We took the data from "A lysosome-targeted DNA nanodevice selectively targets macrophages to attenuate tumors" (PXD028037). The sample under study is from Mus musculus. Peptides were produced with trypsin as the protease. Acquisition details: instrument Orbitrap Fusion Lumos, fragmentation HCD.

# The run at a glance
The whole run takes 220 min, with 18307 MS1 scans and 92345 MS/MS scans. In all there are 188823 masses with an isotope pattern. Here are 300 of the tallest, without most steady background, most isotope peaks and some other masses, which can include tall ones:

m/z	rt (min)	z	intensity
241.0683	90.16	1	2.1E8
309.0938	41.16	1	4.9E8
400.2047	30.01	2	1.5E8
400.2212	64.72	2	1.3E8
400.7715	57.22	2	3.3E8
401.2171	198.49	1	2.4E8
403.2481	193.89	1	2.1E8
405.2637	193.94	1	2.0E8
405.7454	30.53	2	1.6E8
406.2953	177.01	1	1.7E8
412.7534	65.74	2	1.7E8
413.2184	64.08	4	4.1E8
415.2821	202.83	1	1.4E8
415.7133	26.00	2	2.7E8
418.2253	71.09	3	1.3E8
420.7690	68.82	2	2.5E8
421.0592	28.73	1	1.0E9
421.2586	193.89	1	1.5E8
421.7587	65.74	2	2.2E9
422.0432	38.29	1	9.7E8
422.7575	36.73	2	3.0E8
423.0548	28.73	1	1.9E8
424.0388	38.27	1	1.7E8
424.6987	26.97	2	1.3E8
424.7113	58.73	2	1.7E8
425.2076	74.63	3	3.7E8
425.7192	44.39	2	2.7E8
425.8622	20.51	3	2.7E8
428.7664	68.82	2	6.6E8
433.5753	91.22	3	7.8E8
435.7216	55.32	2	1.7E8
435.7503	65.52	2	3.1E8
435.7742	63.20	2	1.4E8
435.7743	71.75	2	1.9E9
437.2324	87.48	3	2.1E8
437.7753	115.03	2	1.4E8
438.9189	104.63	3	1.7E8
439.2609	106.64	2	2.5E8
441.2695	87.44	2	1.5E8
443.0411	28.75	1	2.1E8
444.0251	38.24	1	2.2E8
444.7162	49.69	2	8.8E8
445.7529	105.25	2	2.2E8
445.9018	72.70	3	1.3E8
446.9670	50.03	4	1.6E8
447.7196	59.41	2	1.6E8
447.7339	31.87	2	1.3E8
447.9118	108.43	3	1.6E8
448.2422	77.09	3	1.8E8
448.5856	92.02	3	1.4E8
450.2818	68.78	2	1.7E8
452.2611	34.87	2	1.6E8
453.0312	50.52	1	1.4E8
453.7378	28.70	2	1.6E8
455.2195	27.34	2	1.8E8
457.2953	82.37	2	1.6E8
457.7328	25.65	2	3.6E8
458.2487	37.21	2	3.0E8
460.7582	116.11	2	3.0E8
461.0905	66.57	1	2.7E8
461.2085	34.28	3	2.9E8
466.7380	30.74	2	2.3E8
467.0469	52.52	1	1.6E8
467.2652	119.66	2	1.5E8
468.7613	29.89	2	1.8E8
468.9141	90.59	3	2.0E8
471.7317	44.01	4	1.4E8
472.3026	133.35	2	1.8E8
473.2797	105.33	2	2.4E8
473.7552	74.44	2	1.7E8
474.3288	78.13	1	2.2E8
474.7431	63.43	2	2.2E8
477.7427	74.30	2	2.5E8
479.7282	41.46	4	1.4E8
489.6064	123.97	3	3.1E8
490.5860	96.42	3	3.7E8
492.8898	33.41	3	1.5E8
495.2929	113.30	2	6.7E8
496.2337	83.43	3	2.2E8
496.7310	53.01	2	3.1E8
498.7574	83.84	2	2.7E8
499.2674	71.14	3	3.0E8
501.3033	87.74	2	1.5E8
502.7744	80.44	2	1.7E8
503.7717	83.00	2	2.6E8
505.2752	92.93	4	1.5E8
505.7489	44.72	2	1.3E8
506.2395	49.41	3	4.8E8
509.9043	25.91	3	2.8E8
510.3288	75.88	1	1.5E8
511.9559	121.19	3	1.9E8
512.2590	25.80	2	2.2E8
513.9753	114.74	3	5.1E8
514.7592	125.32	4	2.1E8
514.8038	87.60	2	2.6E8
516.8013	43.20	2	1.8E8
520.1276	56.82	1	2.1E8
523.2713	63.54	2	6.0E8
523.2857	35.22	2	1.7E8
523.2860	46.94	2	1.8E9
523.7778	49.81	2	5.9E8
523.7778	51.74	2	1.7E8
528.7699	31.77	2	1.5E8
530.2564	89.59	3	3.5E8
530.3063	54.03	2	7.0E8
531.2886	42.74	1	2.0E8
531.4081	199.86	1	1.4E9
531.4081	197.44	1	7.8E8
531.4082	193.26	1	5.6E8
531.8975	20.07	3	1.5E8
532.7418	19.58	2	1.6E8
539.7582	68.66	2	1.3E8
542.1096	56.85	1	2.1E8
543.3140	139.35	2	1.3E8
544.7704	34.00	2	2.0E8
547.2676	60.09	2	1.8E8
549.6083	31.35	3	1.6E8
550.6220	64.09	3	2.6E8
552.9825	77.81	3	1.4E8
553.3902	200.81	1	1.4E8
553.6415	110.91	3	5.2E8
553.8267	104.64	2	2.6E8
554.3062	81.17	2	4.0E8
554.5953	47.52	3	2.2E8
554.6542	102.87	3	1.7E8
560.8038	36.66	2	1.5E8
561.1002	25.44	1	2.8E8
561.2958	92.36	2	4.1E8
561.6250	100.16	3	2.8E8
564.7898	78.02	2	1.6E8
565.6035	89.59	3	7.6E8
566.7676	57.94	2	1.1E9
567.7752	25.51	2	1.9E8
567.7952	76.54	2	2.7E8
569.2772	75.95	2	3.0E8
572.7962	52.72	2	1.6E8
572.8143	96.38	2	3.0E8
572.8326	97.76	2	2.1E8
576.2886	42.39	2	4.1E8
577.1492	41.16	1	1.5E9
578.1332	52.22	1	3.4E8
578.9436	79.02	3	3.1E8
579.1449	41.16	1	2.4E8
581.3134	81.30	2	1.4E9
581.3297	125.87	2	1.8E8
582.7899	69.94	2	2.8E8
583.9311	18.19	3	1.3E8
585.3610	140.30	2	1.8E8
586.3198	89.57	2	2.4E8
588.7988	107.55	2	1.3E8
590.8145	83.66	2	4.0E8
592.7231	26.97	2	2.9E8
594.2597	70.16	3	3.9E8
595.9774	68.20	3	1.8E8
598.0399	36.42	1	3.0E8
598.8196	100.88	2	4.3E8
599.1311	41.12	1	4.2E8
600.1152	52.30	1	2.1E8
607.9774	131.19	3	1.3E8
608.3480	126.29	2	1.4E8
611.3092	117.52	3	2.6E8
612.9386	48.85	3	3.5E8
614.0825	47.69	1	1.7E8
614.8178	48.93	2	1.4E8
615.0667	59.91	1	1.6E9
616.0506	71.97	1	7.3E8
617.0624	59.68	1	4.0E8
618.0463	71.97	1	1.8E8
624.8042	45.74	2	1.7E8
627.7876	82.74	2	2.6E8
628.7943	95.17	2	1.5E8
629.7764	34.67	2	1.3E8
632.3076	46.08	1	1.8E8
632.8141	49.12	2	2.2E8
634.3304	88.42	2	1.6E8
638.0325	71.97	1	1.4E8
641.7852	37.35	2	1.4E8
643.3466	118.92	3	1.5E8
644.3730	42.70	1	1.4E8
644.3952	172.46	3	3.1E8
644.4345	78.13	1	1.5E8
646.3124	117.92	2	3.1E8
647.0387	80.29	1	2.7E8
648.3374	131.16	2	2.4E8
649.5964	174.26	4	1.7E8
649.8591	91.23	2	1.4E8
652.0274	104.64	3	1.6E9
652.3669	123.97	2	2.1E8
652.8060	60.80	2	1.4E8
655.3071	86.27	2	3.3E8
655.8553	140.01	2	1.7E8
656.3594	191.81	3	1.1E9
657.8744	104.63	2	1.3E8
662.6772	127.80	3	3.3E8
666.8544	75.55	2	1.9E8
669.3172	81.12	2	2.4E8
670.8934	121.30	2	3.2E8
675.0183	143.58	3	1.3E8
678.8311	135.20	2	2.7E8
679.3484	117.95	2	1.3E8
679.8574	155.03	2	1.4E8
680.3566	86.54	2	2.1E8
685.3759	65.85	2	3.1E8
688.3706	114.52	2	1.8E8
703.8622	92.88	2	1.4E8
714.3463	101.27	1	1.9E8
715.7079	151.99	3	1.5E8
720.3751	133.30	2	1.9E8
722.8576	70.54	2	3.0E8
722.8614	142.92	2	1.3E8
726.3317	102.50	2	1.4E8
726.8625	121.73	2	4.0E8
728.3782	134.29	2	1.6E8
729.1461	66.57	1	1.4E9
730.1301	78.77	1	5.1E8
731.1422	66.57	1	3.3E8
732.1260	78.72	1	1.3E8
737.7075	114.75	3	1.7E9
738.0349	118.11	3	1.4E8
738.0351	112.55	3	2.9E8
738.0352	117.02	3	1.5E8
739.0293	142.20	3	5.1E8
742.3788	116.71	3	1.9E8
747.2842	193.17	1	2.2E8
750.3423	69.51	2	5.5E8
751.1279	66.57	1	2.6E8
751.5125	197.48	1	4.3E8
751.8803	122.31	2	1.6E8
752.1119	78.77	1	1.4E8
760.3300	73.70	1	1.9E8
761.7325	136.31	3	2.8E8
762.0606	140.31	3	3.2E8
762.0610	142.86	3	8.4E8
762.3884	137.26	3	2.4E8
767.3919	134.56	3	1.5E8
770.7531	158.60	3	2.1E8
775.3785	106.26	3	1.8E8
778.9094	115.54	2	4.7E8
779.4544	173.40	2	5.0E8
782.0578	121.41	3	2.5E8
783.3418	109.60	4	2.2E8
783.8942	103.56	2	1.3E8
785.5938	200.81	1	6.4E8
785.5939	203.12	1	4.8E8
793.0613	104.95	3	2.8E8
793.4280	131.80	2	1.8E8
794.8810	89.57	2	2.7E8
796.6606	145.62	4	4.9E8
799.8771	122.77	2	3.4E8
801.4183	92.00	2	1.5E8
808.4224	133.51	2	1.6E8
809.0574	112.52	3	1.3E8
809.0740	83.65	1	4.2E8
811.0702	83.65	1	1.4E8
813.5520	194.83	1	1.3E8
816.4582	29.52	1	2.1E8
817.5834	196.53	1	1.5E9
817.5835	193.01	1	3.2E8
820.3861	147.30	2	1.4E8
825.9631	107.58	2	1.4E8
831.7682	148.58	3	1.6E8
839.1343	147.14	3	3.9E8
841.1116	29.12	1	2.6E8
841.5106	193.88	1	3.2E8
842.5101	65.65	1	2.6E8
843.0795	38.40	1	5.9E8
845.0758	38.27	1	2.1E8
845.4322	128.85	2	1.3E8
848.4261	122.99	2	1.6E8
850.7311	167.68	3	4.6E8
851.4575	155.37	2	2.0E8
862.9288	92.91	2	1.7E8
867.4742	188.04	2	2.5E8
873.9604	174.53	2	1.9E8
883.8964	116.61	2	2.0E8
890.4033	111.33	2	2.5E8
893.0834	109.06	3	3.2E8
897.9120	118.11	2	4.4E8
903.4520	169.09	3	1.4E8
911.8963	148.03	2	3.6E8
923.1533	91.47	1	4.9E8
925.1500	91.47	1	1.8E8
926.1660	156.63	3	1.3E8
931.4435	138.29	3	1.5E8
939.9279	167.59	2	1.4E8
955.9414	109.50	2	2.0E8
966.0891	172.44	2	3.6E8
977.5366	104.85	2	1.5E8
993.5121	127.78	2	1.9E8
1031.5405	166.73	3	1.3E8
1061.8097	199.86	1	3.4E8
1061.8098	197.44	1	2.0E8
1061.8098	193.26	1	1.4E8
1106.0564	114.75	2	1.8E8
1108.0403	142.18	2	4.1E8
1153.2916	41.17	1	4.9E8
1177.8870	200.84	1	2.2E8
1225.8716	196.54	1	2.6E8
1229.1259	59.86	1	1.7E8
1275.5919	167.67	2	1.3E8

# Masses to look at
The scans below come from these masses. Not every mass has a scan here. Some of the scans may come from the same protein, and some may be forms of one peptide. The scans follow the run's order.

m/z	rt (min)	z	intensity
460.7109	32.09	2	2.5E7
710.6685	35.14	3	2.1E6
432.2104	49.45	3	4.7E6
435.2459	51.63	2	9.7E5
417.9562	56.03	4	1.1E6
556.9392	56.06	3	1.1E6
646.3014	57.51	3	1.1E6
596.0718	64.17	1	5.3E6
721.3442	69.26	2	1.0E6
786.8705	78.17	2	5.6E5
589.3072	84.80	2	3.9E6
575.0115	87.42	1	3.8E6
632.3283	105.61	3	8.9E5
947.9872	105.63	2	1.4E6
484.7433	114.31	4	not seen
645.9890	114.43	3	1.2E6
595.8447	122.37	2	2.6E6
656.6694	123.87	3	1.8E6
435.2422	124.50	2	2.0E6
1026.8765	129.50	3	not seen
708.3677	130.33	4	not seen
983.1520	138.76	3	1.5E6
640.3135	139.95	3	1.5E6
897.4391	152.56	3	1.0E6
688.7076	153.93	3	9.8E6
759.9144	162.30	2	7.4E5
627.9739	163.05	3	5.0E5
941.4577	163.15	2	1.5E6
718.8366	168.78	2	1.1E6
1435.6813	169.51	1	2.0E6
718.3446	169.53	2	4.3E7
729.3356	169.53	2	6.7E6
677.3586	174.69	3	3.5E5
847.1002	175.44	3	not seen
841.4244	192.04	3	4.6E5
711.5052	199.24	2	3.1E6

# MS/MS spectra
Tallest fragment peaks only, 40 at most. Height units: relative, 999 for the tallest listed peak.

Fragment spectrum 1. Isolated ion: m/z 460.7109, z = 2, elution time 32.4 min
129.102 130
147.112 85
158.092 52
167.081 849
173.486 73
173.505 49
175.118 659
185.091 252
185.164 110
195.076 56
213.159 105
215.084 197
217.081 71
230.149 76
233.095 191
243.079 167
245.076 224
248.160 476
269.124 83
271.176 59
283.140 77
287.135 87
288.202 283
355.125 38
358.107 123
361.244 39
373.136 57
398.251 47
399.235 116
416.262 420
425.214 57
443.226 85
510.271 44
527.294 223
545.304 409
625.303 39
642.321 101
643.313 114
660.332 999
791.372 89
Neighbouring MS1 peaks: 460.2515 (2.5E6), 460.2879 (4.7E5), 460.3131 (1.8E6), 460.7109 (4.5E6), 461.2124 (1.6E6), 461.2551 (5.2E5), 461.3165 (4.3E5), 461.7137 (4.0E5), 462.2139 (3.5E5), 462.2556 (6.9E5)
Peak annotations:
660.332	y5
175.118	y1
416.262	y3
545.304	y4
288.202	y2
245.076	internal DE
527.294	y4-H2O
233.095	a2
243.079	b2-H2O
358.107	b3-H2O
399.235	y3-NH3
642.321	y5-H2O
791.372	y6
217.081	internal DE-CO
271.176	y2-NH3
373.136	internal DEQ
158.092	y1-NH3
398.251	y3-H2O
355.125	internal DEQ-H2O
Candidates: {"EMDEQIR": "almost certain"}
Source protein: Isoform 2 of Tropomyosin alpha-3 chain (Tpm3, P21107-2) (or a close relative)

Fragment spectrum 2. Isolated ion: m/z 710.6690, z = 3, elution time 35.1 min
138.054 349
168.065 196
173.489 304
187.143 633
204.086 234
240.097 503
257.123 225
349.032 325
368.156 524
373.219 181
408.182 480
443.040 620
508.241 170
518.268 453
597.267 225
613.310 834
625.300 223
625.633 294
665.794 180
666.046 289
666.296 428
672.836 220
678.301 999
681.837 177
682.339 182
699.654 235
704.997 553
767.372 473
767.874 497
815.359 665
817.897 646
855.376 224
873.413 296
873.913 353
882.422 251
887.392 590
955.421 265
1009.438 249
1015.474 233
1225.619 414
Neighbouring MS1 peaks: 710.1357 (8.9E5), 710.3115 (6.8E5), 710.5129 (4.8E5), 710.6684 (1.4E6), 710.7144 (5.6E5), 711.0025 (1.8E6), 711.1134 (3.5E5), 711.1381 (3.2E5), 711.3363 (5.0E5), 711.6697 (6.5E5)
Peak annotations:
678.301	y7
613.310	y12²⁺
815.359	y8
817.897	y16²⁺
704.997	parent-NH3³⁺
368.156	b3
240.097	b2
767.874	y15²⁺+i
408.182	y8²⁺
767.372	y15²⁺
518.268	y6
1225.619	y12
873.913	y17-NH3²⁺+i
873.413	y17-NH3²⁺
1015.474	y10
597.267	b5
257.123	internal QQ
672.836	y13-H2O²⁺
682.339	y13²⁺+i
681.837	y13²⁺
508.241	y10²⁺
Candidates: {"[Gln->pyro-Glu]-QQQQTGNHPITVHC[Carbamidomethyl]SAGAGR": "almost certain"}
Source protein: Receptor-type tyrosine-protein phosphatase epsilon (Ptpre, P49446)

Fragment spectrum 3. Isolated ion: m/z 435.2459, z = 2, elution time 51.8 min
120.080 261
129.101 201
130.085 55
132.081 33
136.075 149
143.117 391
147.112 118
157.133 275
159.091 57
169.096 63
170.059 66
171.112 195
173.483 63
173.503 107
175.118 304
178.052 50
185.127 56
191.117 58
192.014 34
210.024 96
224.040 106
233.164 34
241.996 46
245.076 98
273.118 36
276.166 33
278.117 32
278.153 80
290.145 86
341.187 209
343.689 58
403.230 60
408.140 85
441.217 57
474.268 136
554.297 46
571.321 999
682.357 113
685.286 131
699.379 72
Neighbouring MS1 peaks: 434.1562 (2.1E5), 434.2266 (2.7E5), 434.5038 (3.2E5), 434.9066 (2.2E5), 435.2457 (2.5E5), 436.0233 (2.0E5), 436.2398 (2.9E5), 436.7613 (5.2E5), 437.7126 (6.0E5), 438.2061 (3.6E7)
Peak annotations:
571.321	y5
143.117	a2
175.118	y1
157.133	internal AL-CO
341.187	y6-H2O²⁺
171.112	b2
474.268	y4
682.357	y6-NH3
290.145	y2
699.379	y6
169.096	internal PA
403.230	y3
185.127	internal AL
554.297	y5-NH3
273.118	y2-NH3
Candidates: {"GLQPALDR": "almost certain"}
Source protein: Raftlin (Rftn1, Q6A0D4)

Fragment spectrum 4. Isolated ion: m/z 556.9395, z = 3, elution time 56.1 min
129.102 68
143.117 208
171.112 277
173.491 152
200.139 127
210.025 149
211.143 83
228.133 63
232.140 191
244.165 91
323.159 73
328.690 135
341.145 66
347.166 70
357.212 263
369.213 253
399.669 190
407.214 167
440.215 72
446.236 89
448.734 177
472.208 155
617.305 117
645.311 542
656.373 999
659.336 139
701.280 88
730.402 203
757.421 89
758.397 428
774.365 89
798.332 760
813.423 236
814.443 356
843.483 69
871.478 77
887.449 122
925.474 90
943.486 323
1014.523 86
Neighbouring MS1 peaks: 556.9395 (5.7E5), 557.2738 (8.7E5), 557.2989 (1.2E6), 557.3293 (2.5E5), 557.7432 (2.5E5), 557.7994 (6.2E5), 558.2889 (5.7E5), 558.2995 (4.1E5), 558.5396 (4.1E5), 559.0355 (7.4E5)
Peak annotations:
798.332	y6
645.311	b5
758.397	b6
730.402	a6
399.669	y6²⁺
472.208	y3
701.280	y5
871.478	b7
323.159	b5²⁺
440.215	internal LPND
843.483	a7
Candidates: {"NRYPNILPNDHC[Carbamidomethyl]R": "highly likely"}
Source protein: Receptor-type tyrosine-protein phosphatase epsilon (Ptpre, P49446)
Probably co-isolated: VAEGTPLVDGR/2 at m/z 557.30, with b2 171.112, y2 232.140, y3 347.166, y4 446.236, y6 656.373, y7 757.421, y8 814.443, y9 943.486, y10 1014.523

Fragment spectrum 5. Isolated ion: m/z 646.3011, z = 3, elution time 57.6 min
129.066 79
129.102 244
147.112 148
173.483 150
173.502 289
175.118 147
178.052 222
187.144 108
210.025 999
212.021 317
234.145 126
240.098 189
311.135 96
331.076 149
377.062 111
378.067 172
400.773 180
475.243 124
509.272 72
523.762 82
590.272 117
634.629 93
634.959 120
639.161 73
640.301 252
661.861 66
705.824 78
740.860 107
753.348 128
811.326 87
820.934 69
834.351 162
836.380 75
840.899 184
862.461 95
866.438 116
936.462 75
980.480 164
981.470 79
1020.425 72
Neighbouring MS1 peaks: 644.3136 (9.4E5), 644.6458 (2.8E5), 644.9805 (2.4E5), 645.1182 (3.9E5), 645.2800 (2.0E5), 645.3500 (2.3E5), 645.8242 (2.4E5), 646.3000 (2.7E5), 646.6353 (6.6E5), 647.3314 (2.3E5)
Peak annotations:
640.301	parent-H2O³⁺
240.098	b2-NH3
840.899	y14²⁺
980.480	y8
147.112	y1
753.348	y6
234.145	y2
866.438	y7
740.860	y12²⁺
311.135	b3-NH3
811.326	b7-H2O
705.824	b12-H2O²⁺
509.272	y4
Candidates: {"QQAEENEKNLEDQFSK": "almost certain"}
Source protein: Raftlin (Rftn1, Q6A0D4)

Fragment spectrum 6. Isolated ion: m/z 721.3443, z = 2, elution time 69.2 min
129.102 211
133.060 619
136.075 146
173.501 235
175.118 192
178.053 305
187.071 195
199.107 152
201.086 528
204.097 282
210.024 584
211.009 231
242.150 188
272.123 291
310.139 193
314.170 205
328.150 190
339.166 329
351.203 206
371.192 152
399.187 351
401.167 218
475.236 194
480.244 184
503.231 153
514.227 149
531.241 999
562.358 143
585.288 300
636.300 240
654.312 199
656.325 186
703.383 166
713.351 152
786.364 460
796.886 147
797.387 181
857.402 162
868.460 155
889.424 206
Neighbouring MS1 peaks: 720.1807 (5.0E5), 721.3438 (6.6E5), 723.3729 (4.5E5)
Peak annotations:
531.241	y5
133.060	y1
201.086	b2
786.364	y8
399.187	internal PTEA
585.288	b6
272.123	b3
204.097	y2
401.167	b4
314.170	internal AEL
187.071	y2-NH3
310.139	internal PTE-H2O
328.150	internal PTE
656.325	b7
857.402	y9
199.107	internal PT
713.351	b8
Candidates: {"AEAELAAGPTPTEAN": "almost certain"}
Source protein: Raftlin (Rftn1, Q6A0D4)

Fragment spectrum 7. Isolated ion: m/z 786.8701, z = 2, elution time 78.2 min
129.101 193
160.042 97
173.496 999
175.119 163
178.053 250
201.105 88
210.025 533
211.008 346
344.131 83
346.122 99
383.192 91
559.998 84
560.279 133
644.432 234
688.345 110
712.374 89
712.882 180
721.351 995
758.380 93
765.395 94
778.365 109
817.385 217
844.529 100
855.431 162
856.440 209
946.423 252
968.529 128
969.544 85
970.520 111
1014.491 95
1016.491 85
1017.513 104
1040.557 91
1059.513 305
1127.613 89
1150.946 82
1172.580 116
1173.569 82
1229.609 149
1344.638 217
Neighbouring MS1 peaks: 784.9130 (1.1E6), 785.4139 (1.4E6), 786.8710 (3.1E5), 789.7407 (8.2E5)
Peak annotations:
721.351	y12²⁺
1059.513	y8
946.423	y7
817.385	y6
1344.638	y11
175.119	y1
1229.609	y10
560.279	y4
1172.580	y9
688.345	y5
778.365	parent-NH3²⁺
383.192	internal PN[Deamidated]GI
201.105	a2
344.131	b3
Candidates: {"MPN[Deamidated]GILEEQEQQR": "almost certain"}
Source protein: Receptor-type tyrosine-protein phosphatase epsilon (Ptpre, P49446)

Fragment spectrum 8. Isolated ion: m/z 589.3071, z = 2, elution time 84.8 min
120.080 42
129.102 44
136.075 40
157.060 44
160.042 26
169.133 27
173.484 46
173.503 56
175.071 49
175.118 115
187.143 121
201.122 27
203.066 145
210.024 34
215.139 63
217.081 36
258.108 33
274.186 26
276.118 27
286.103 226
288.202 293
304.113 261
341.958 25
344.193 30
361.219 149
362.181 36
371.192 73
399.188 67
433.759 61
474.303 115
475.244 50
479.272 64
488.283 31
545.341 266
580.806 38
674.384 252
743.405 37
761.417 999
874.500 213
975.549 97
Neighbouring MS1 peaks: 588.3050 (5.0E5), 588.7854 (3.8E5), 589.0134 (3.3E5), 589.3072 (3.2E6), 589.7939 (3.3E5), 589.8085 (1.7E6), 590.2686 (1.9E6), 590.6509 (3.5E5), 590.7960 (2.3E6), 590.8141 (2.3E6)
Peak annotations:
761.417	y7
545.341	y5
304.113	b3
674.384	y6
286.103	b3-H2O
874.500	y8
361.219	y3
203.066	b2
187.143	internal TL-CO
474.303	y4
175.118	y1
975.549	y9
399.188	b4-H2O
479.272	y9-H2O²⁺
215.139	internal TL
175.071	a2
743.405	y7-H2O
217.081	internal DT
488.283	y9²⁺
344.193	y3-NH3
201.122	internal LS
276.118	a3
274.186	y2
Candidates: {"SDTLSEAISVR": "almost certain"}
Source protein: Receptor-type tyrosine-protein phosphatase epsilon (Ptpre, P49446)

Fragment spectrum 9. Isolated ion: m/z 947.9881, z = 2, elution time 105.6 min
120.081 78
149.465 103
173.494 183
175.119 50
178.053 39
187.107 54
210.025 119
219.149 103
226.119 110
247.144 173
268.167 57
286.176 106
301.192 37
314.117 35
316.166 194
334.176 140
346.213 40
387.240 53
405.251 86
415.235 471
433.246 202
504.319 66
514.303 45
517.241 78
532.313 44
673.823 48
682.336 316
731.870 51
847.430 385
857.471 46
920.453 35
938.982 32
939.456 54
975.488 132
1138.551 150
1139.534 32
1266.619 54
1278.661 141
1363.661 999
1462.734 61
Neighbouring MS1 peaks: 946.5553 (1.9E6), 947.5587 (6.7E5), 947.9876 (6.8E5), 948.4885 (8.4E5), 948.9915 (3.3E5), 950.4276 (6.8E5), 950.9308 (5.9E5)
Peak annotations:
1363.661	y13
415.235	b4-H2O
847.430	y9
682.336	y13²⁺
433.246	b4
316.166	b3-H2O
247.144	b2
1138.551	y11
334.176	b3
975.488	y10
226.119	internal PQ
286.176	internal VSV
219.149	a2
405.251	a4
517.241	internal PQYQ
120.081	imm F
504.319	a5
1462.734	y14
268.167	internal VSV-H2O
187.107	internal VS
1266.619	y12
731.870	y14²⁺
175.119	y1
673.823	y13-NH3²⁺
514.303	b5-H2O
532.313	b5
938.982	parent-H2O²⁺
Candidates: {"FVSVVPQYQPSVSSAGSR": "almost certain"}
Source protein: Raftlin (Rftn1, Q6A0D4)

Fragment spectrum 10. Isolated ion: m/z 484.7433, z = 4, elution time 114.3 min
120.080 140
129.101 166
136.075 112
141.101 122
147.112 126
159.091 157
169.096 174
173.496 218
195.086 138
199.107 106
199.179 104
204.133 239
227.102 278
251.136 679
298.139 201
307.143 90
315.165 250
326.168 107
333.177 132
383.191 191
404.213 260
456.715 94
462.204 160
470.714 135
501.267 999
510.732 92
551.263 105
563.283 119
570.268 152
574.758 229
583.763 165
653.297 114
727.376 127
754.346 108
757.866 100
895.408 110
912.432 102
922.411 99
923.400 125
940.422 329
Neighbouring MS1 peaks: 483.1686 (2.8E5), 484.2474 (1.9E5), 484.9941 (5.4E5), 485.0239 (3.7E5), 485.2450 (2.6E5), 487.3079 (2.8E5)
Peak annotations:
501.267	y5
251.136	y5²⁺
940.422	b7
227.102	internal PE
404.213	y4
315.165	y3-H2O
204.133	y2
574.758	b9-H2O²⁺
298.139	internal PAE
383.191	internal PEVG
169.096	internal PA
129.101	y1-H2O
583.763	b9²⁺
462.204	b7-NH3²⁺
159.091	imm W
120.080	imm F
195.086	internal HG
470.714	b7²⁺
333.177	y3
147.112	y1
923.400	b7-NH3
141.101	internal PA-CO
653.297	b11-NH3²⁺
754.346	b6
326.168	internal PEV
199.107	internal PE-CO
912.432	a7
757.866	b13-H2O²⁺
922.411	b7-H2O
510.732	b8-NH3²⁺
Candidates: {"QFHFHGWPEVGIPAEGK": "almost certain"}
Source protein: Receptor-type tyrosine-protein phosphatase epsilon (Ptpre, P49446)

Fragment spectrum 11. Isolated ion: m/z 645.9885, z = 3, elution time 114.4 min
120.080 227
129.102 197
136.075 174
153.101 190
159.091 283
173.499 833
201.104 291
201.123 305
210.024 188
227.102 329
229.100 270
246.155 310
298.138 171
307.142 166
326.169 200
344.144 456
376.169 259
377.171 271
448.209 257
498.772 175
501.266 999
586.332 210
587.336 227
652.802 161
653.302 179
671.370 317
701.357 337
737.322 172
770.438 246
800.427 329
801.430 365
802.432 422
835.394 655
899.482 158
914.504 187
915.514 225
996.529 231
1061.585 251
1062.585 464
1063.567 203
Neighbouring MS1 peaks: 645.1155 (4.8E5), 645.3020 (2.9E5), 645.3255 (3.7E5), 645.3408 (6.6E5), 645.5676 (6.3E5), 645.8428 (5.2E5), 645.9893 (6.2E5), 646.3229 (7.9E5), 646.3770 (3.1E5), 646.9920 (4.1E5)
Peak annotations:
501.266	y5
671.370	y7
159.091	imm W
770.438	y8
996.529	y10
120.080	imm F
326.169	internal PEV
129.102	y1-H2O
653.302	b11-H2O²⁺+i
498.772	y10²⁺
298.138	internal PAE
652.802	b11-H2O²⁺
899.482	y9
Candidates: {"QFHFHGWPEVGIPAEGK": "highly likely"}
Source protein: Receptor-type tyrosine-protein phosphatase epsilon (Ptpre, P49446)

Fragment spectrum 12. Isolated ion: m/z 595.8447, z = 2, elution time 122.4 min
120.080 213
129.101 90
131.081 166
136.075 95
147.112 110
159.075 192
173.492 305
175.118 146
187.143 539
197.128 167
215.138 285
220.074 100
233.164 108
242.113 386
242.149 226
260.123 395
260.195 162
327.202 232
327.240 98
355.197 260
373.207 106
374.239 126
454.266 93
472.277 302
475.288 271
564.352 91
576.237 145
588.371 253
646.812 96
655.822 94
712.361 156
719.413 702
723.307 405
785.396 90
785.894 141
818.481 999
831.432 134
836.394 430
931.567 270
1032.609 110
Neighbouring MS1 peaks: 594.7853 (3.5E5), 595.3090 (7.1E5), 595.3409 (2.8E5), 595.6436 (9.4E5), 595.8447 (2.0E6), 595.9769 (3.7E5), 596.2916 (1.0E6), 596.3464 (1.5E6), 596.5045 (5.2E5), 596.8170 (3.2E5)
Peak annotations:
818.481	y7
719.413	y6
187.143	internal TI-CO
260.123	b3
242.113	b3-H2O
472.277	b5
215.138	internal TI
475.288	y4
931.567	y8
355.197	b4-H2O
588.371	y5
159.075	b2
197.128	internal TI-H2O
131.081	a2
260.195	y2
374.239	y3
1032.609	y9
147.112	y1
373.207	b4
454.266	b5-H2O
129.101	y1-H2O
Candidates: {"SATIVMLTNLK": "almost certain"}
Source protein: Receptor-type tyrosine-protein phosphatase epsilon (Ptpre, P49446)

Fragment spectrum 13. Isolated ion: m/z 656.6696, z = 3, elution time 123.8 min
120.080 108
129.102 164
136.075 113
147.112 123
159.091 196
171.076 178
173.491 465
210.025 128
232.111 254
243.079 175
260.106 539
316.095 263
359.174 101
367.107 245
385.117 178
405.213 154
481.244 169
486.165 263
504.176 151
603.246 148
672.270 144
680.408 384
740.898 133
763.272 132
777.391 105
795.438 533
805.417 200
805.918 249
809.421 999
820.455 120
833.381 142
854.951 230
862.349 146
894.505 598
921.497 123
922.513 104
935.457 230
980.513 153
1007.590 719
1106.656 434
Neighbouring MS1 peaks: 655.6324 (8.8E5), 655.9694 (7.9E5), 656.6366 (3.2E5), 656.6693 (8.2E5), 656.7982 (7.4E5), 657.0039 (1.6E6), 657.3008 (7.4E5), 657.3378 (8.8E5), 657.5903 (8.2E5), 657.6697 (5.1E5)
Peak annotations:
1007.590	y8
894.505	y7
260.106	b2
795.438	y6
1106.656	y9
680.408	y5
232.111	a2
805.918	y13²⁺+i
854.951	y14²⁺
805.417	y13²⁺
129.102	y1-H2O
504.176	internal C[Carbamidomethyl]VED
603.246	b5
862.349	b7
740.898	y12²⁺
763.272	b6
147.112	y1
136.075	imm Y
359.174	b3
Candidates: {"VC[Carbamidomethyl]VEDC[Carbamidomethyl]VVLVDYTIRK": "almost certain"}
Source protein: Receptor-type tyrosine-protein phosphatase epsilon (Ptpre, P49446)

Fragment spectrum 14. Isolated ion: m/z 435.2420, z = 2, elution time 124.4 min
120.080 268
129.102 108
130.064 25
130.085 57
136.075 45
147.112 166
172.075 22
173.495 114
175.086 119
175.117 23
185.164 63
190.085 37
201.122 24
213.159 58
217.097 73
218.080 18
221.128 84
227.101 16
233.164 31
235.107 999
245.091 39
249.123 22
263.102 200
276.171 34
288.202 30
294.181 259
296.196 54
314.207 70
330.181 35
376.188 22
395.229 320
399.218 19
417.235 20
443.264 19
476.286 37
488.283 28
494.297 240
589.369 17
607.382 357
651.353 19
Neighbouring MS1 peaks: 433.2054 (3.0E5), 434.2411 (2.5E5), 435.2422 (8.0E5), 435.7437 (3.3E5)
Peak annotations:
235.107	a2
607.382	y5
395.229	y3
120.080	imm F
294.181	y2
494.297	y4
263.102	b2
147.112	y1
129.102	y1-H2O
221.128	internal TF-CO
314.207	internal LVT
185.164	internal LV-CO
213.159	internal LV
130.085	y1-NH3
296.196	internal LVT-H2O
245.091	b2-H2O
476.286	y4-H2O
276.171	y2-H2O
201.122	internal VT
376.188	b3
249.123	internal TF
589.369	y5-H2O
Candidates: {"DFLVTFK": "almost certain"}
Source protein: Receptor-type tyrosine-protein phosphatase epsilon (Ptpre, P49446)

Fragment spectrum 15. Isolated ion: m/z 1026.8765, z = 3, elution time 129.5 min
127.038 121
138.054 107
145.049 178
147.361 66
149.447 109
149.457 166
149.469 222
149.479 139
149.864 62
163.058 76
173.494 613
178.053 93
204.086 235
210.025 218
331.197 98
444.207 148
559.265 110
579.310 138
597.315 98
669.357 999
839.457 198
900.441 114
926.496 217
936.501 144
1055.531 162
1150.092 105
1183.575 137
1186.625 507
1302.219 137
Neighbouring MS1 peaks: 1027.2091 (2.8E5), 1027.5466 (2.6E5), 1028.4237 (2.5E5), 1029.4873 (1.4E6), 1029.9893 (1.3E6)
Peak annotations:
669.357	y6
1186.625	b12
926.496	y9
839.457	y8
1055.531	y10
1183.575	y11
Candidates: {"SDPAVLHPGQALPPTTLSLQESGLPPQEAK": "about even"}
Source protein: Protein transport protein Sec16A (Sec16a, E9QAT4), if the peptide is right

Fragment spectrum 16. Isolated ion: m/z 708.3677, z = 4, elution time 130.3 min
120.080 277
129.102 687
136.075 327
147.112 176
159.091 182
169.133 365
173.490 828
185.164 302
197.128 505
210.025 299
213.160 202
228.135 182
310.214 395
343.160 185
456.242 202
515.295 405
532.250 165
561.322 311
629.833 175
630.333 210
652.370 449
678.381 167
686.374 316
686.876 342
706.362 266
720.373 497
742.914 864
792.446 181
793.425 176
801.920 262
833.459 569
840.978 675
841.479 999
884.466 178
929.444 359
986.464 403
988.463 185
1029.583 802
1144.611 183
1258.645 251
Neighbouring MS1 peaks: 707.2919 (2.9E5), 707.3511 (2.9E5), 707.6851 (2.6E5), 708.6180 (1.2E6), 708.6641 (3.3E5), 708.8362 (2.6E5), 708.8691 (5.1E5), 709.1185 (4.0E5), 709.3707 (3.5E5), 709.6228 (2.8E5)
Peak annotations:
841.479	y15²⁺+i
742.914	y13²⁺
1029.583	y9
129.102	y1-H2O
840.978	y15²⁺
833.459	y7
197.128	internal PV
720.373	y6
652.370	internal PVLLND
515.295	y9²⁺
310.214	internal PVL
169.133	internal PV-CO
686.876	y12²⁺+i
136.075	imm Y
686.374	y12²⁺
185.164	internal VL-CO
706.362	b5
1258.645	y11
630.333	y11²⁺+i
213.160	internal VL
1144.611	y10
159.091	imm W
228.135	internal LN
792.446	y14²⁺
147.112	y1
629.833	y11²⁺
532.250	b8²⁺
Candidates: {"YKEWVDQNSPVLLNDPVLC[Carbamidomethyl]DVAKK": "almost certain"}
Source protein: Aldo-keto reductase family 1 member C13 (Akr1c13, Q8VC28)

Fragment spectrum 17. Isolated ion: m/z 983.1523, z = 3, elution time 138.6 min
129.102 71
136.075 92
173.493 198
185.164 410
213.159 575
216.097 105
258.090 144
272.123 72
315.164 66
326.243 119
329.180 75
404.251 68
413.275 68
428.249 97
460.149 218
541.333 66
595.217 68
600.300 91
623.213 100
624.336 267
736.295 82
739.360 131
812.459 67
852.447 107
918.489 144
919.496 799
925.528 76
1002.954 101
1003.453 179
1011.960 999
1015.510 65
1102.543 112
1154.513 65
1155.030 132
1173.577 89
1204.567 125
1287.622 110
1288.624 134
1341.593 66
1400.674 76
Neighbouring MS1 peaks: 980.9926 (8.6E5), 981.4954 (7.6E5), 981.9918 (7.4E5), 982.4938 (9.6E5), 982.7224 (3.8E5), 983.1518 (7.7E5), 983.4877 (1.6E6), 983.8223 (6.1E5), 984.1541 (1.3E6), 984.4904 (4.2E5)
Peak annotations:
1011.960	y17²⁺
213.159	b2
185.164	a2
624.336	y5
460.149	internal PC[Carbamidomethyl]SD
1003.453	y17-NH3²⁺
258.090	internal PC[Carbamidomethyl]
1288.624	y11+i
739.360	y6
326.243	b3
1102.543	y9
1287.622	y11
852.447	y7
216.097	internal SQ
1002.954	y17-H2O²⁺
623.213	internal PC[Carbamidomethyl]SDY
428.249	internal LSQV
136.075	imm Y
1173.577	y10
736.295	internal PC[Carbamidomethyl]SDYI
925.528	b9
329.180	internal LSQ
272.123	internal VDG
129.102	y1-H2O
404.251	y3
413.275	b4
812.459	b8
541.333	b5
315.164	internal SQV
1015.510	y8
1154.513	y20²⁺
Candidates: {"VILSQVDGIPC[Carbamidomethyl]SDYINASYIDGYKEK": "almost certain"}
Source protein: Receptor-type tyrosine-protein phosphatase epsilon (Ptpre, P49446)

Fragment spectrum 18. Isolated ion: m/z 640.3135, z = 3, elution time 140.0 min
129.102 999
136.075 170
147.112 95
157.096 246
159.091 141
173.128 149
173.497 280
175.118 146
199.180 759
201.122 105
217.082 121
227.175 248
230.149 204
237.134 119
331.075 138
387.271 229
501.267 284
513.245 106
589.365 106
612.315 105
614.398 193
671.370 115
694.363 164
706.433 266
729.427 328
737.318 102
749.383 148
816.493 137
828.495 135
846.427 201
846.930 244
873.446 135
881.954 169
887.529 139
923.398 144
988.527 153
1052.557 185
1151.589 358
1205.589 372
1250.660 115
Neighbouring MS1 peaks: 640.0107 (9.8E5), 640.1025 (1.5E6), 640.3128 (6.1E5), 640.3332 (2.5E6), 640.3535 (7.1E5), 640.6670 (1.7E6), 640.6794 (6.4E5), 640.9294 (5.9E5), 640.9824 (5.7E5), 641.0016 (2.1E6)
Relative to scan 10, this peptide measures about 17.03 Da lighter. Recurring here: that scan's y1 and y5. Moved by the same mass: that scan's b6 to 737.318, b7 to 923.398.
Peak annotations:
129.102	y1-H2O
501.267	y5
923.398	b7
159.091	imm W
671.370	y7
737.318	b6
147.112	y1
Candidates: {"[Gln->pyro-Glu]-QFHFHGWPEVGIPAEGK": "highly likely"}
Source protein: Receptor-type tyrosine-protein phosphatase epsilon (Ptpre, P49446)

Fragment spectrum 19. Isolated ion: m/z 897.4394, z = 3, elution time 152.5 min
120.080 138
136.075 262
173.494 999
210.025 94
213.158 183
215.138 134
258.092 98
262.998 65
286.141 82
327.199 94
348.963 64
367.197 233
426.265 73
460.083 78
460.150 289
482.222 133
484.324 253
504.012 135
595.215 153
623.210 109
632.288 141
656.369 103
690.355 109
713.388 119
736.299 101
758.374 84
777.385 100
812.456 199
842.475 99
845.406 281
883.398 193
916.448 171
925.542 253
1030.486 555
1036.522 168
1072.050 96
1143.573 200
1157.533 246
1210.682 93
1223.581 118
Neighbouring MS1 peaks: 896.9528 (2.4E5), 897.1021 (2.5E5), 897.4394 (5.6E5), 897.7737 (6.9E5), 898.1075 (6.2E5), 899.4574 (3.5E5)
Relative to scan 17, this peptide measures about 257.14 Da lighter. Shared peaks include scan 17's b2, b8 and b9. Moved by the same mass: scan 17's y5 to 367.197 (y3 here), y6 to 482.222 (y4 here), y8 to 758.374 (y6 here), y9 to 845.406 (y7 here), y10 to 916.448 (y8 here).
Peak annotations:
1030.486	y9
460.150	internal PC[Carbamidomethyl]SD
845.406	y7
136.075	imm Y
925.542	b9
367.197	y3
1143.573	y10
812.456	b8
883.398	y15²⁺
213.158	b2
916.448	y8
482.222	y4
736.299	internal PC[Carbamidomethyl]SDYI
758.374	y6
286.141	internal DGI
Candidates: {"VILSQVDGIPC[Carbamidomethyl]SDYINASYIDGYK": "highly likely"}
Source protein: Receptor-type tyrosine-protein phosphatase epsilon (Ptpre, P49446)

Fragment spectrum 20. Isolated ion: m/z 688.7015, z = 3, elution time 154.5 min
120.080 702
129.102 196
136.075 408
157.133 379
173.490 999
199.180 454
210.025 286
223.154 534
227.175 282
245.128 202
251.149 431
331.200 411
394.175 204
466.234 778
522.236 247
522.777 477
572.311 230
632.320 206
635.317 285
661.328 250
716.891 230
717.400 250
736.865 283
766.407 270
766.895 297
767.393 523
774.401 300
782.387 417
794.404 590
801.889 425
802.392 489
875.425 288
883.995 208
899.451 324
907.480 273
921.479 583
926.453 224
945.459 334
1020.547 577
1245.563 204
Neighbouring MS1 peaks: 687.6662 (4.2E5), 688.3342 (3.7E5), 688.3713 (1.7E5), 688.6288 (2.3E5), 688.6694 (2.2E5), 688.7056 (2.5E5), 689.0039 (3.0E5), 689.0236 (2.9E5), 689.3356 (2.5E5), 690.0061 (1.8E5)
Peak annotations:
466.234	b8²⁺
120.080	imm F
794.404	b7
921.479	y8
1020.547	y9
223.154	a2
522.777	b9²⁺
251.149	b2
907.480	y16²⁺
766.407	a7
661.328	y6
572.311	b10²⁺
Candidates: {"HIVSDLEHLVFINTDVGR": "highly likely"}
Source protein: Pleckstrin homology domain-containing family M member 1 (Plekhm1, Q7TSI1)

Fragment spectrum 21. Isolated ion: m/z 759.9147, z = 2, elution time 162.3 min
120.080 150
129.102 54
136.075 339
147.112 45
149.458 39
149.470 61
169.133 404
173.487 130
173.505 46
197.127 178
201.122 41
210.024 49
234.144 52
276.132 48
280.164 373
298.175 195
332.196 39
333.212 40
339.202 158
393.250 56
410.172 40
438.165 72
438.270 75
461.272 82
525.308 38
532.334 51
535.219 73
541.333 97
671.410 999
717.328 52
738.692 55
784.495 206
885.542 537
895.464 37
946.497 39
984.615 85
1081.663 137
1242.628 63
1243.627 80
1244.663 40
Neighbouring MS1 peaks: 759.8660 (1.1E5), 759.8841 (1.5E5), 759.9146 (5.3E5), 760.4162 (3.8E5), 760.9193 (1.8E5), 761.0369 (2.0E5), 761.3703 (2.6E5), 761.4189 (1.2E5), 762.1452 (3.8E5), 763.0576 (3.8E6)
Peak annotations:
671.410	y6
885.542	y8
169.133	internal PV-CO
280.164	internal PVT-H2O
136.075	imm Y
784.495	y7
298.175	internal PVT
197.127	internal PV
339.202	internal PLQ
1081.663	y10
541.333	y10²⁺
984.615	y9
461.272	y4
438.270	internal PLQV
535.219	b4
438.165	b3
129.102	y1-H2O
234.144	y2
717.328	b6-H2O
532.334	y10-H2O²⁺
147.112	y1
201.122	internal VT
410.172	a3
333.212	y3
Candidates: {"[Gln->pyro-Glu]-QYYPVTIPLQVSK": "almost certain"}
Source protein: Raftlin (Rftn1, Q6A0D4)

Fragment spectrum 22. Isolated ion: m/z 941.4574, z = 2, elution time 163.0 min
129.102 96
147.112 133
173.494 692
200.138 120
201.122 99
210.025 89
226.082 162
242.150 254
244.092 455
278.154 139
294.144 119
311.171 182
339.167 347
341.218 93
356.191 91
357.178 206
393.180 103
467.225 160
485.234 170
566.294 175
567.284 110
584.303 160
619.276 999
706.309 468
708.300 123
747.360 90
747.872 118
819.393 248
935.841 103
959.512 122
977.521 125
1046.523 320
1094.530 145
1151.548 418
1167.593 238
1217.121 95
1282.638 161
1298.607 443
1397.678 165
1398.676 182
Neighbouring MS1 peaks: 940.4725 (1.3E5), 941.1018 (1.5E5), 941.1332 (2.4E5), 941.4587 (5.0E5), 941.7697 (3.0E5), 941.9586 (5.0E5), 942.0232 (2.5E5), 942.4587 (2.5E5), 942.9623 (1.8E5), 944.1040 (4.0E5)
Peak annotations:
619.276	y5
706.309	y6
244.092	b2
1298.607	y11
1151.548	y10
339.167	b3-H2O
242.150	internal LQ
819.393	y7
357.178	b3
1398.676	y12+i
566.294	b5-H2O
485.234	b4
1397.678	y12
226.082	b2-H2O
584.303	b5
467.225	b4-H2O
1094.530	y9
278.154	y2
147.112	y1
567.284	b5-NH3
393.180	y3
201.122	internal LS
129.102	y1-H2O
341.218	internal LQV
356.191	internal NLQ
Candidates: {"ENLQVFGFQLSPEDMK": "almost certain"}
Source protein: Aldo-keto reductase family 1 member C13 (Akr1c13, Q8VC28)

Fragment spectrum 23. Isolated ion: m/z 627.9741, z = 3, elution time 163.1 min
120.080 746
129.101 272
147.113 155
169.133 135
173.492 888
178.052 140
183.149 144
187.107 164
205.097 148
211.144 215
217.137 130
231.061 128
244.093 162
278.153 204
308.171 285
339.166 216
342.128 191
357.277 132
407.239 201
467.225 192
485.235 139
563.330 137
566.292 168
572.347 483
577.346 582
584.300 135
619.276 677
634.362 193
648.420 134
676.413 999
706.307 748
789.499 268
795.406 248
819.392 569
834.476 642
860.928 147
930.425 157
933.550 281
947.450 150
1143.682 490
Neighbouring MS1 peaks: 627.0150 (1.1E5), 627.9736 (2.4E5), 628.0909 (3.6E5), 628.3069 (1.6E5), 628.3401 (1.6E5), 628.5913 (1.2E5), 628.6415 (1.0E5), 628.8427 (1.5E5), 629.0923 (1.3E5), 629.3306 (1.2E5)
The same neutral mass as scan 22, in a different charge state and at about the same time. Shared peaks include scan 22's b2, b4, b5, y1, y2, y5, y6 and y7.
Peak annotations:
706.307	y6
120.080	imm F
619.276	y5
819.392	y7
129.101	y1-H2O
339.166	b3-H2O
278.153	y2
467.225	b4-H2O
342.128	internal PED
566.292	b5-H2O
244.093	b2
930.425	y8-NH3
147.113	y1
947.450	y8
485.235	b4
584.300	b5
Candidates: {"ENLQVFGFQLSPEDMK": "almost certain"}
Source protein: Aldo-keto reductase family 1 member C13 (Akr1c13, Q8VC28)
Probably co-isolated: VHAVIGVLMDDTDPLVTVMKVEK/4 at m/z 628.09, with b3 308.171, b4 407.239, b6 577.346, y5 634.362, b7 676.413, b8 789.499, y7 834.476, y8 933.550, y10 1143.682

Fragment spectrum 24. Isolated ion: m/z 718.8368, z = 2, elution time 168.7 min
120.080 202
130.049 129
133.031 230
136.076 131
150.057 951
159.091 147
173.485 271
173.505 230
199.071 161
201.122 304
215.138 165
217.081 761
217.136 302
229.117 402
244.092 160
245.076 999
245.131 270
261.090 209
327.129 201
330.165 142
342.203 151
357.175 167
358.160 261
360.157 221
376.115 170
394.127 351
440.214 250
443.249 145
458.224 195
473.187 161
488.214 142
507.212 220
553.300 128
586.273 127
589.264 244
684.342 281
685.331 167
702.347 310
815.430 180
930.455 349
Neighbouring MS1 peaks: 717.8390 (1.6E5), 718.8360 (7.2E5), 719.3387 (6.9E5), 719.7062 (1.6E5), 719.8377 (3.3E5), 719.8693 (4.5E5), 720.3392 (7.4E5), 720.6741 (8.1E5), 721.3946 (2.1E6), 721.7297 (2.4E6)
Peak annotations:
245.076	internal N[Deamidated]E
150.057	y1
217.081	internal N[Deamidated]E-CO
229.117	internal LD
394.127	y3
930.455	b8
702.347	b6
201.122	internal LD-CO
217.136	a2
684.342	b6-H2O
245.131	b2
358.160	internal LN[Deamidated]E
589.264	b5
360.157	b3
507.212	y4
261.090	y2-H2O
458.224	internal LDQT
815.430	b7
376.115	y3-H2O
357.175	internal LDQ
215.138	internal TL
473.187	internal DLN[Deamidated]E
244.092	internal DQ
342.203	internal LLD
443.249	internal TLLD
488.214	b4
Candidates: {"MLDQTLLDLN[Deamidated]EM": "almost certain"}
Source protein: Isoform 2 of Tropomyosin alpha-3 chain (Tpm3, P21107-2) (or a close relative)

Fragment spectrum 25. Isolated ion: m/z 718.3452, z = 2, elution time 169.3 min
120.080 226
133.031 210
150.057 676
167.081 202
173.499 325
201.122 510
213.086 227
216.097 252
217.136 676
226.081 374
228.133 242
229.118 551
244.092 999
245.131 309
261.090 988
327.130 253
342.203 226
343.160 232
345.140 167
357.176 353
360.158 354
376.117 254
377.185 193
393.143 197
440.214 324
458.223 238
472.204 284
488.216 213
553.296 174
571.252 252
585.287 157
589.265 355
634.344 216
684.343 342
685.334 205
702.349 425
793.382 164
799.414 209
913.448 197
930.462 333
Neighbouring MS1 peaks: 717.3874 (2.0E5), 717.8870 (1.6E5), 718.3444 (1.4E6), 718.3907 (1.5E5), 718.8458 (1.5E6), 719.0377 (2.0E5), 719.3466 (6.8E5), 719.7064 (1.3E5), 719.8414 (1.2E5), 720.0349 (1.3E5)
Compared with scan 24, the neutral mass is about 0.98 Da lighter. Shared peaks include scan 24's b2, b3, b4, b5, b6, b8 and y1. Shifted by that mass: that scan's y3 to 393.143.
Peak annotations:
244.092	internal DQ
261.090	y2-H2O
217.136	a2
150.057	y1
229.118	internal LD
201.122	internal LD-CO
702.349	b6
589.265	b5
360.158	b3
357.176	internal LDQ
684.343	b6-H2O
930.462	b8
245.131	b2
472.204	internal DLNE
376.117	y3-NH3
327.130	internal DQT-H2O
216.097	internal DQ-CO
571.252	b5-H2O
228.133	internal LN
458.223	internal LDQT
343.160	internal DLN
342.203	internal LLD
488.216	b4
393.143	y3
345.140	internal DQT
Candidates: {"MLDQTLLDLNEM": "almost certain"}
Source protein: Isoform 2 of Tropomyosin alpha-3 chain (Tpm3, P21107-2) (or a close relative)

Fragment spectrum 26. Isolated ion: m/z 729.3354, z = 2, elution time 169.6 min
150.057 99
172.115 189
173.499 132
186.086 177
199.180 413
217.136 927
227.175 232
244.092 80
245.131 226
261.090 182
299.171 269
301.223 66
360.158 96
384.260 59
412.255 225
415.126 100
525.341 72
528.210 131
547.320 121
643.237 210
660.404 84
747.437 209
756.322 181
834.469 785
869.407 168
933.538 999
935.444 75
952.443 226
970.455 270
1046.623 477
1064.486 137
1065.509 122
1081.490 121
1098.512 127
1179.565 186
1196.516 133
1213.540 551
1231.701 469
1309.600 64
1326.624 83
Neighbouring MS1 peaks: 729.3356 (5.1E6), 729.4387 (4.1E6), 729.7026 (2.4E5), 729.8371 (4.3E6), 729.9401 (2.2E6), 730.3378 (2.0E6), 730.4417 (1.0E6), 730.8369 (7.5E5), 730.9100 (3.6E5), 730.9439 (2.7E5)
Peak annotations: -
Candidates: no reliable match

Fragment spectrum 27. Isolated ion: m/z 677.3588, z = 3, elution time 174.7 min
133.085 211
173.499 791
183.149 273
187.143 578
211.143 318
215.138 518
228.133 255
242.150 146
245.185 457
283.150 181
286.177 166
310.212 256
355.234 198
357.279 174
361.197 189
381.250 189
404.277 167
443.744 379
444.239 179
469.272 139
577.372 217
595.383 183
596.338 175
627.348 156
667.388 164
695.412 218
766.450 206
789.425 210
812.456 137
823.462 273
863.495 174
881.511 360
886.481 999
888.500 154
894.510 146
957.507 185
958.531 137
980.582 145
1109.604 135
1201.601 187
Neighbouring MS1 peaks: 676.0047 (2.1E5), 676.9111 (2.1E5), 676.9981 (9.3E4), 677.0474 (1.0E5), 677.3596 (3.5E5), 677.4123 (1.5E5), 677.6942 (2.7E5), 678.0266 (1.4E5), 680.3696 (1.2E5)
Peak annotations:
886.481	y7
443.744	y7²⁺
789.425	y6
361.197	y2
1201.601	y10
957.507	y8
Candidates: {"MGTLLLTVDEAPLSVEWR": "highly likely"}
Source protein: Geranylgeranyl transferase type-2 subunit alpha (Rabggta, Q9JHK4)
Probably co-isolated: TIAPLVASGAVQLI/2 at m/z 676.91, with b2 215.138, y2 245.185, b3 286.177, b6 595.383, b10 881.511, b11 980.582

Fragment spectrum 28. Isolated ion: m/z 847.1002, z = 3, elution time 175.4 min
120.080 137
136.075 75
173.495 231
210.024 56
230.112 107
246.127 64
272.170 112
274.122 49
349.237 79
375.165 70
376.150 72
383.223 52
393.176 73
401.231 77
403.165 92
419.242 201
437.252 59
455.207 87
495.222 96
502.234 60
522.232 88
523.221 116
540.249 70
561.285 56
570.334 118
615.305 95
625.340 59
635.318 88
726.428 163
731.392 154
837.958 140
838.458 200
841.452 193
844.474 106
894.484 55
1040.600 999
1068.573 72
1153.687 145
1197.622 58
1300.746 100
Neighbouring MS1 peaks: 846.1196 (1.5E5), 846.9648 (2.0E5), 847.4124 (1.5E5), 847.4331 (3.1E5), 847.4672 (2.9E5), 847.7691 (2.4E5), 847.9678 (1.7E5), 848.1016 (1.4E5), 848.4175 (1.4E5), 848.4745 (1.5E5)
Peak annotations:
841.452	y8
726.428	y7
570.334	y5
272.170	y2
403.165	b3
1068.573	y10
375.165	a3
246.127	a2
502.234	b4
1197.622	y11
274.122	b2
Candidates: {"C[Carbamidomethyl]LEVLQASDNVLENLDGVANLPR": "highly likely"}
Source protein: Geranylgeranyl transferase type-2 subunit alpha (Rabggta, Q9JHK4)

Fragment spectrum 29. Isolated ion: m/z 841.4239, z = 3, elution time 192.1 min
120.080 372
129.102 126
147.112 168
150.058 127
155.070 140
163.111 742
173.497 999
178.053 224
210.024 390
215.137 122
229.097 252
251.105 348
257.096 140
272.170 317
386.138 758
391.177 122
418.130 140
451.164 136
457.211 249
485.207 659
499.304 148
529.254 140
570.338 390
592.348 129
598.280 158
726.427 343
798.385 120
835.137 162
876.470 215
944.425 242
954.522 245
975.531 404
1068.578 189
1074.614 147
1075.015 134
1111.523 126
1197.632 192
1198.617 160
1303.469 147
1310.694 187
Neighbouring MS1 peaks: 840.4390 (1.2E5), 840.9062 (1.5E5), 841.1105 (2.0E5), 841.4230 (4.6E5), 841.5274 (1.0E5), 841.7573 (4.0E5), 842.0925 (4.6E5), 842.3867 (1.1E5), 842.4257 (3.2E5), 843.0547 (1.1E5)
Against scan 28, the neutral mass is about 17.03 Da lighter. The peaks in common include that scan's y2, y5, y7, y10 and y11. Moved by the same mass: scan 28's b2 to 257.096, b3 to 386.138, b4 to 485.207.
Peak annotations:
386.138	b3
485.207	b4
570.338	y5
726.427	y7
272.170	y2
229.097	a2
457.211	a4
954.522	y9
1197.632	y11
1068.578	y10
1310.694	y12
598.280	b5
499.304	y4
257.096	b2
Candidates: {"C[Pyro-carbamidomethyl]LEVLQASDNVLENLDGVANLPR": "more likely than not"}
Source protein: Geranylgeranyl transferase type-2 subunit alpha (Rabggta, Q9JHK4), if the peptide is right

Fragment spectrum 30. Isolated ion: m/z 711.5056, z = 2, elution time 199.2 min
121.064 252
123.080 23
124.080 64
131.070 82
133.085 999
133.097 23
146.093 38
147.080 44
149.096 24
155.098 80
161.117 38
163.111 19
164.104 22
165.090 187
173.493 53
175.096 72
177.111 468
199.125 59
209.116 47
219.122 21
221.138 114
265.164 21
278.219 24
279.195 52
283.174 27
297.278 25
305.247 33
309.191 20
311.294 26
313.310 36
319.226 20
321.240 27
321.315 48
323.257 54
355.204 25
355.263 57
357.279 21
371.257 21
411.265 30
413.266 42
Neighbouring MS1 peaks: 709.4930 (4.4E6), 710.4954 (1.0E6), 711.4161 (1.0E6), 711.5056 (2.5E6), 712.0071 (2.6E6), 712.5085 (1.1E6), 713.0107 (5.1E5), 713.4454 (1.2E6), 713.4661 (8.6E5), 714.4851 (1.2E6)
Peak annotations: -
Candidates: no confident match

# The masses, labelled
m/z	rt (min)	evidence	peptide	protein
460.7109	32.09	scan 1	EMDEQIR	Tpm3 (or a close relative)
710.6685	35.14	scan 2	[Gln->pyro-Glu]-QQQQTGNHPITVHC[Carbamidomethyl]SAGAGR	Ptpre
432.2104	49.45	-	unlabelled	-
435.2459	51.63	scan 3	GLQPALDR	Rftn1
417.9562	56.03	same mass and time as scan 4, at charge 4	NRYPNILPNDHC[Carbamidomethyl]R	Ptpre
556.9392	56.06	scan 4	NRYPNILPNDHC[Carbamidomethyl]R	Ptpre
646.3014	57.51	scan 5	QQAEENEKNLEDQFSK	Rftn1
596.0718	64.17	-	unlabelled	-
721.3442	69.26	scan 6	AEAELAAGPTPTEAN	Rftn1
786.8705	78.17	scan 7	MPN[Deamidated]GILEEQEQQR	Ptpre
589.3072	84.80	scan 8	SDTLSEAISVR	Ptpre
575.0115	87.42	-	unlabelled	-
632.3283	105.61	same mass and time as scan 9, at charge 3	FVSVVPQYQPSVSSAGSR	Rftn1
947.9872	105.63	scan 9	FVSVVPQYQPSVSSAGSR	Rftn1
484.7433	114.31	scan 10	QFHFHGWPEVGIPAEGK	Ptpre
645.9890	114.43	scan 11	QFHFHGWPEVGIPAEGK	Ptpre
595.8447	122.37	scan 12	SATIVMLTNLK	Ptpre
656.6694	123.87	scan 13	VC[Carbamidomethyl]VEDC[Carbamidomethyl]VVLVDYTIRK	Ptpre
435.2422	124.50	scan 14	DFLVTFK	Ptpre
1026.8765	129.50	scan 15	SDPAVLHPGQALPPTTLSLQESGLPPQEAK (uncertain)	Sec16a, if the peptide is right
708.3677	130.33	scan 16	YKEWVDQNSPVLLNDPVLC[Carbamidomethyl]DVAKK	Akr1c13
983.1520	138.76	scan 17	VILSQVDGIPC[Carbamidomethyl]SDYINASYIDGYKEK	Ptpre
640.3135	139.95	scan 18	[Gln->pyro-Glu]-QFHFHGWPEVGIPAEGK	Ptpre
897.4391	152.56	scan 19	VILSQVDGIPC[Carbamidomethyl]SDYINASYIDGYK	Ptpre
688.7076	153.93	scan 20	HIVSDLEHLVFINTDVGR	Plekhm1
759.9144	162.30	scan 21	[Gln->pyro-Glu]-QYYPVTIPLQVSK	Rftn1
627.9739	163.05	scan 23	ENLQVFGFQLSPEDMK	Akr1c13
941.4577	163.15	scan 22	ENLQVFGFQLSPEDMK	Akr1c13
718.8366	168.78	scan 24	MLDQTLLDLN[Deamidated]EM	Tpm3 (or a close relative)
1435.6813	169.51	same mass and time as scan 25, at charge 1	MLDQTLLDLNEM	Tpm3 (or a close relative)
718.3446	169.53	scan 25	MLDQTLLDLNEM	Tpm3 (or a close relative)
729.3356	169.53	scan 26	unlabelled	-
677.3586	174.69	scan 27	MGTLLLTVDEAPLSVEWR	Rabggta
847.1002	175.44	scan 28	C[Carbamidomethyl]LEVLQASDNVLENLDGVANLPR	Rabggta
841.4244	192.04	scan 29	C[Pyro-carbamidomethyl]LEVLQASDNVLENLDGVANLPR (uncertain)	Rabggta, if the peptide is right
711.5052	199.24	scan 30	unlabelled	-

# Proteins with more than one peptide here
- Scans 1, 24 and 25: 2 peptides of Isoform 2 of Tropomyosin alpha-3 chain (Tpm3, P21107-2). These scans cover residues 156-162 and 237-248 of its 248 residues. Each could also come from a close relative.
- Scans 2, 4, 7, 8, 10, 11, 12, 13, 14, 17, 18 and 19: 10 peptides of Receptor-type tyrosine-protein phosphatase epsilon (Ptpre, P49446). These scans cover residues 85-97, 162-200, 226-236, 260-275, 556-573, 588-604 and 616-635 of its 699 residues.
- Scans 3, 5, 6, 9 and 21: 5 peptides of Raftlin (Rftn1, Q6A0D4). These scans cover residues 158-175, 255-262, 296-308, 474-489 and 540-554 of its 554 residues.
- Scans 16, 22 and 23: 2 peptides of Aldo-keto reductase family 1 member C13 (Akr1c13, Q8VC28). These scans cover residues 224-247 and 279-294 of its 323 residues.
- Scans 27 and 28: 2 peptides of Geranylgeranyl transferase type-2 subunit alpha (Rabggta, Q9JHK4). These scans cover residues 271-288 and 487-509 of its 567 residues. Scan 29 may belong here too.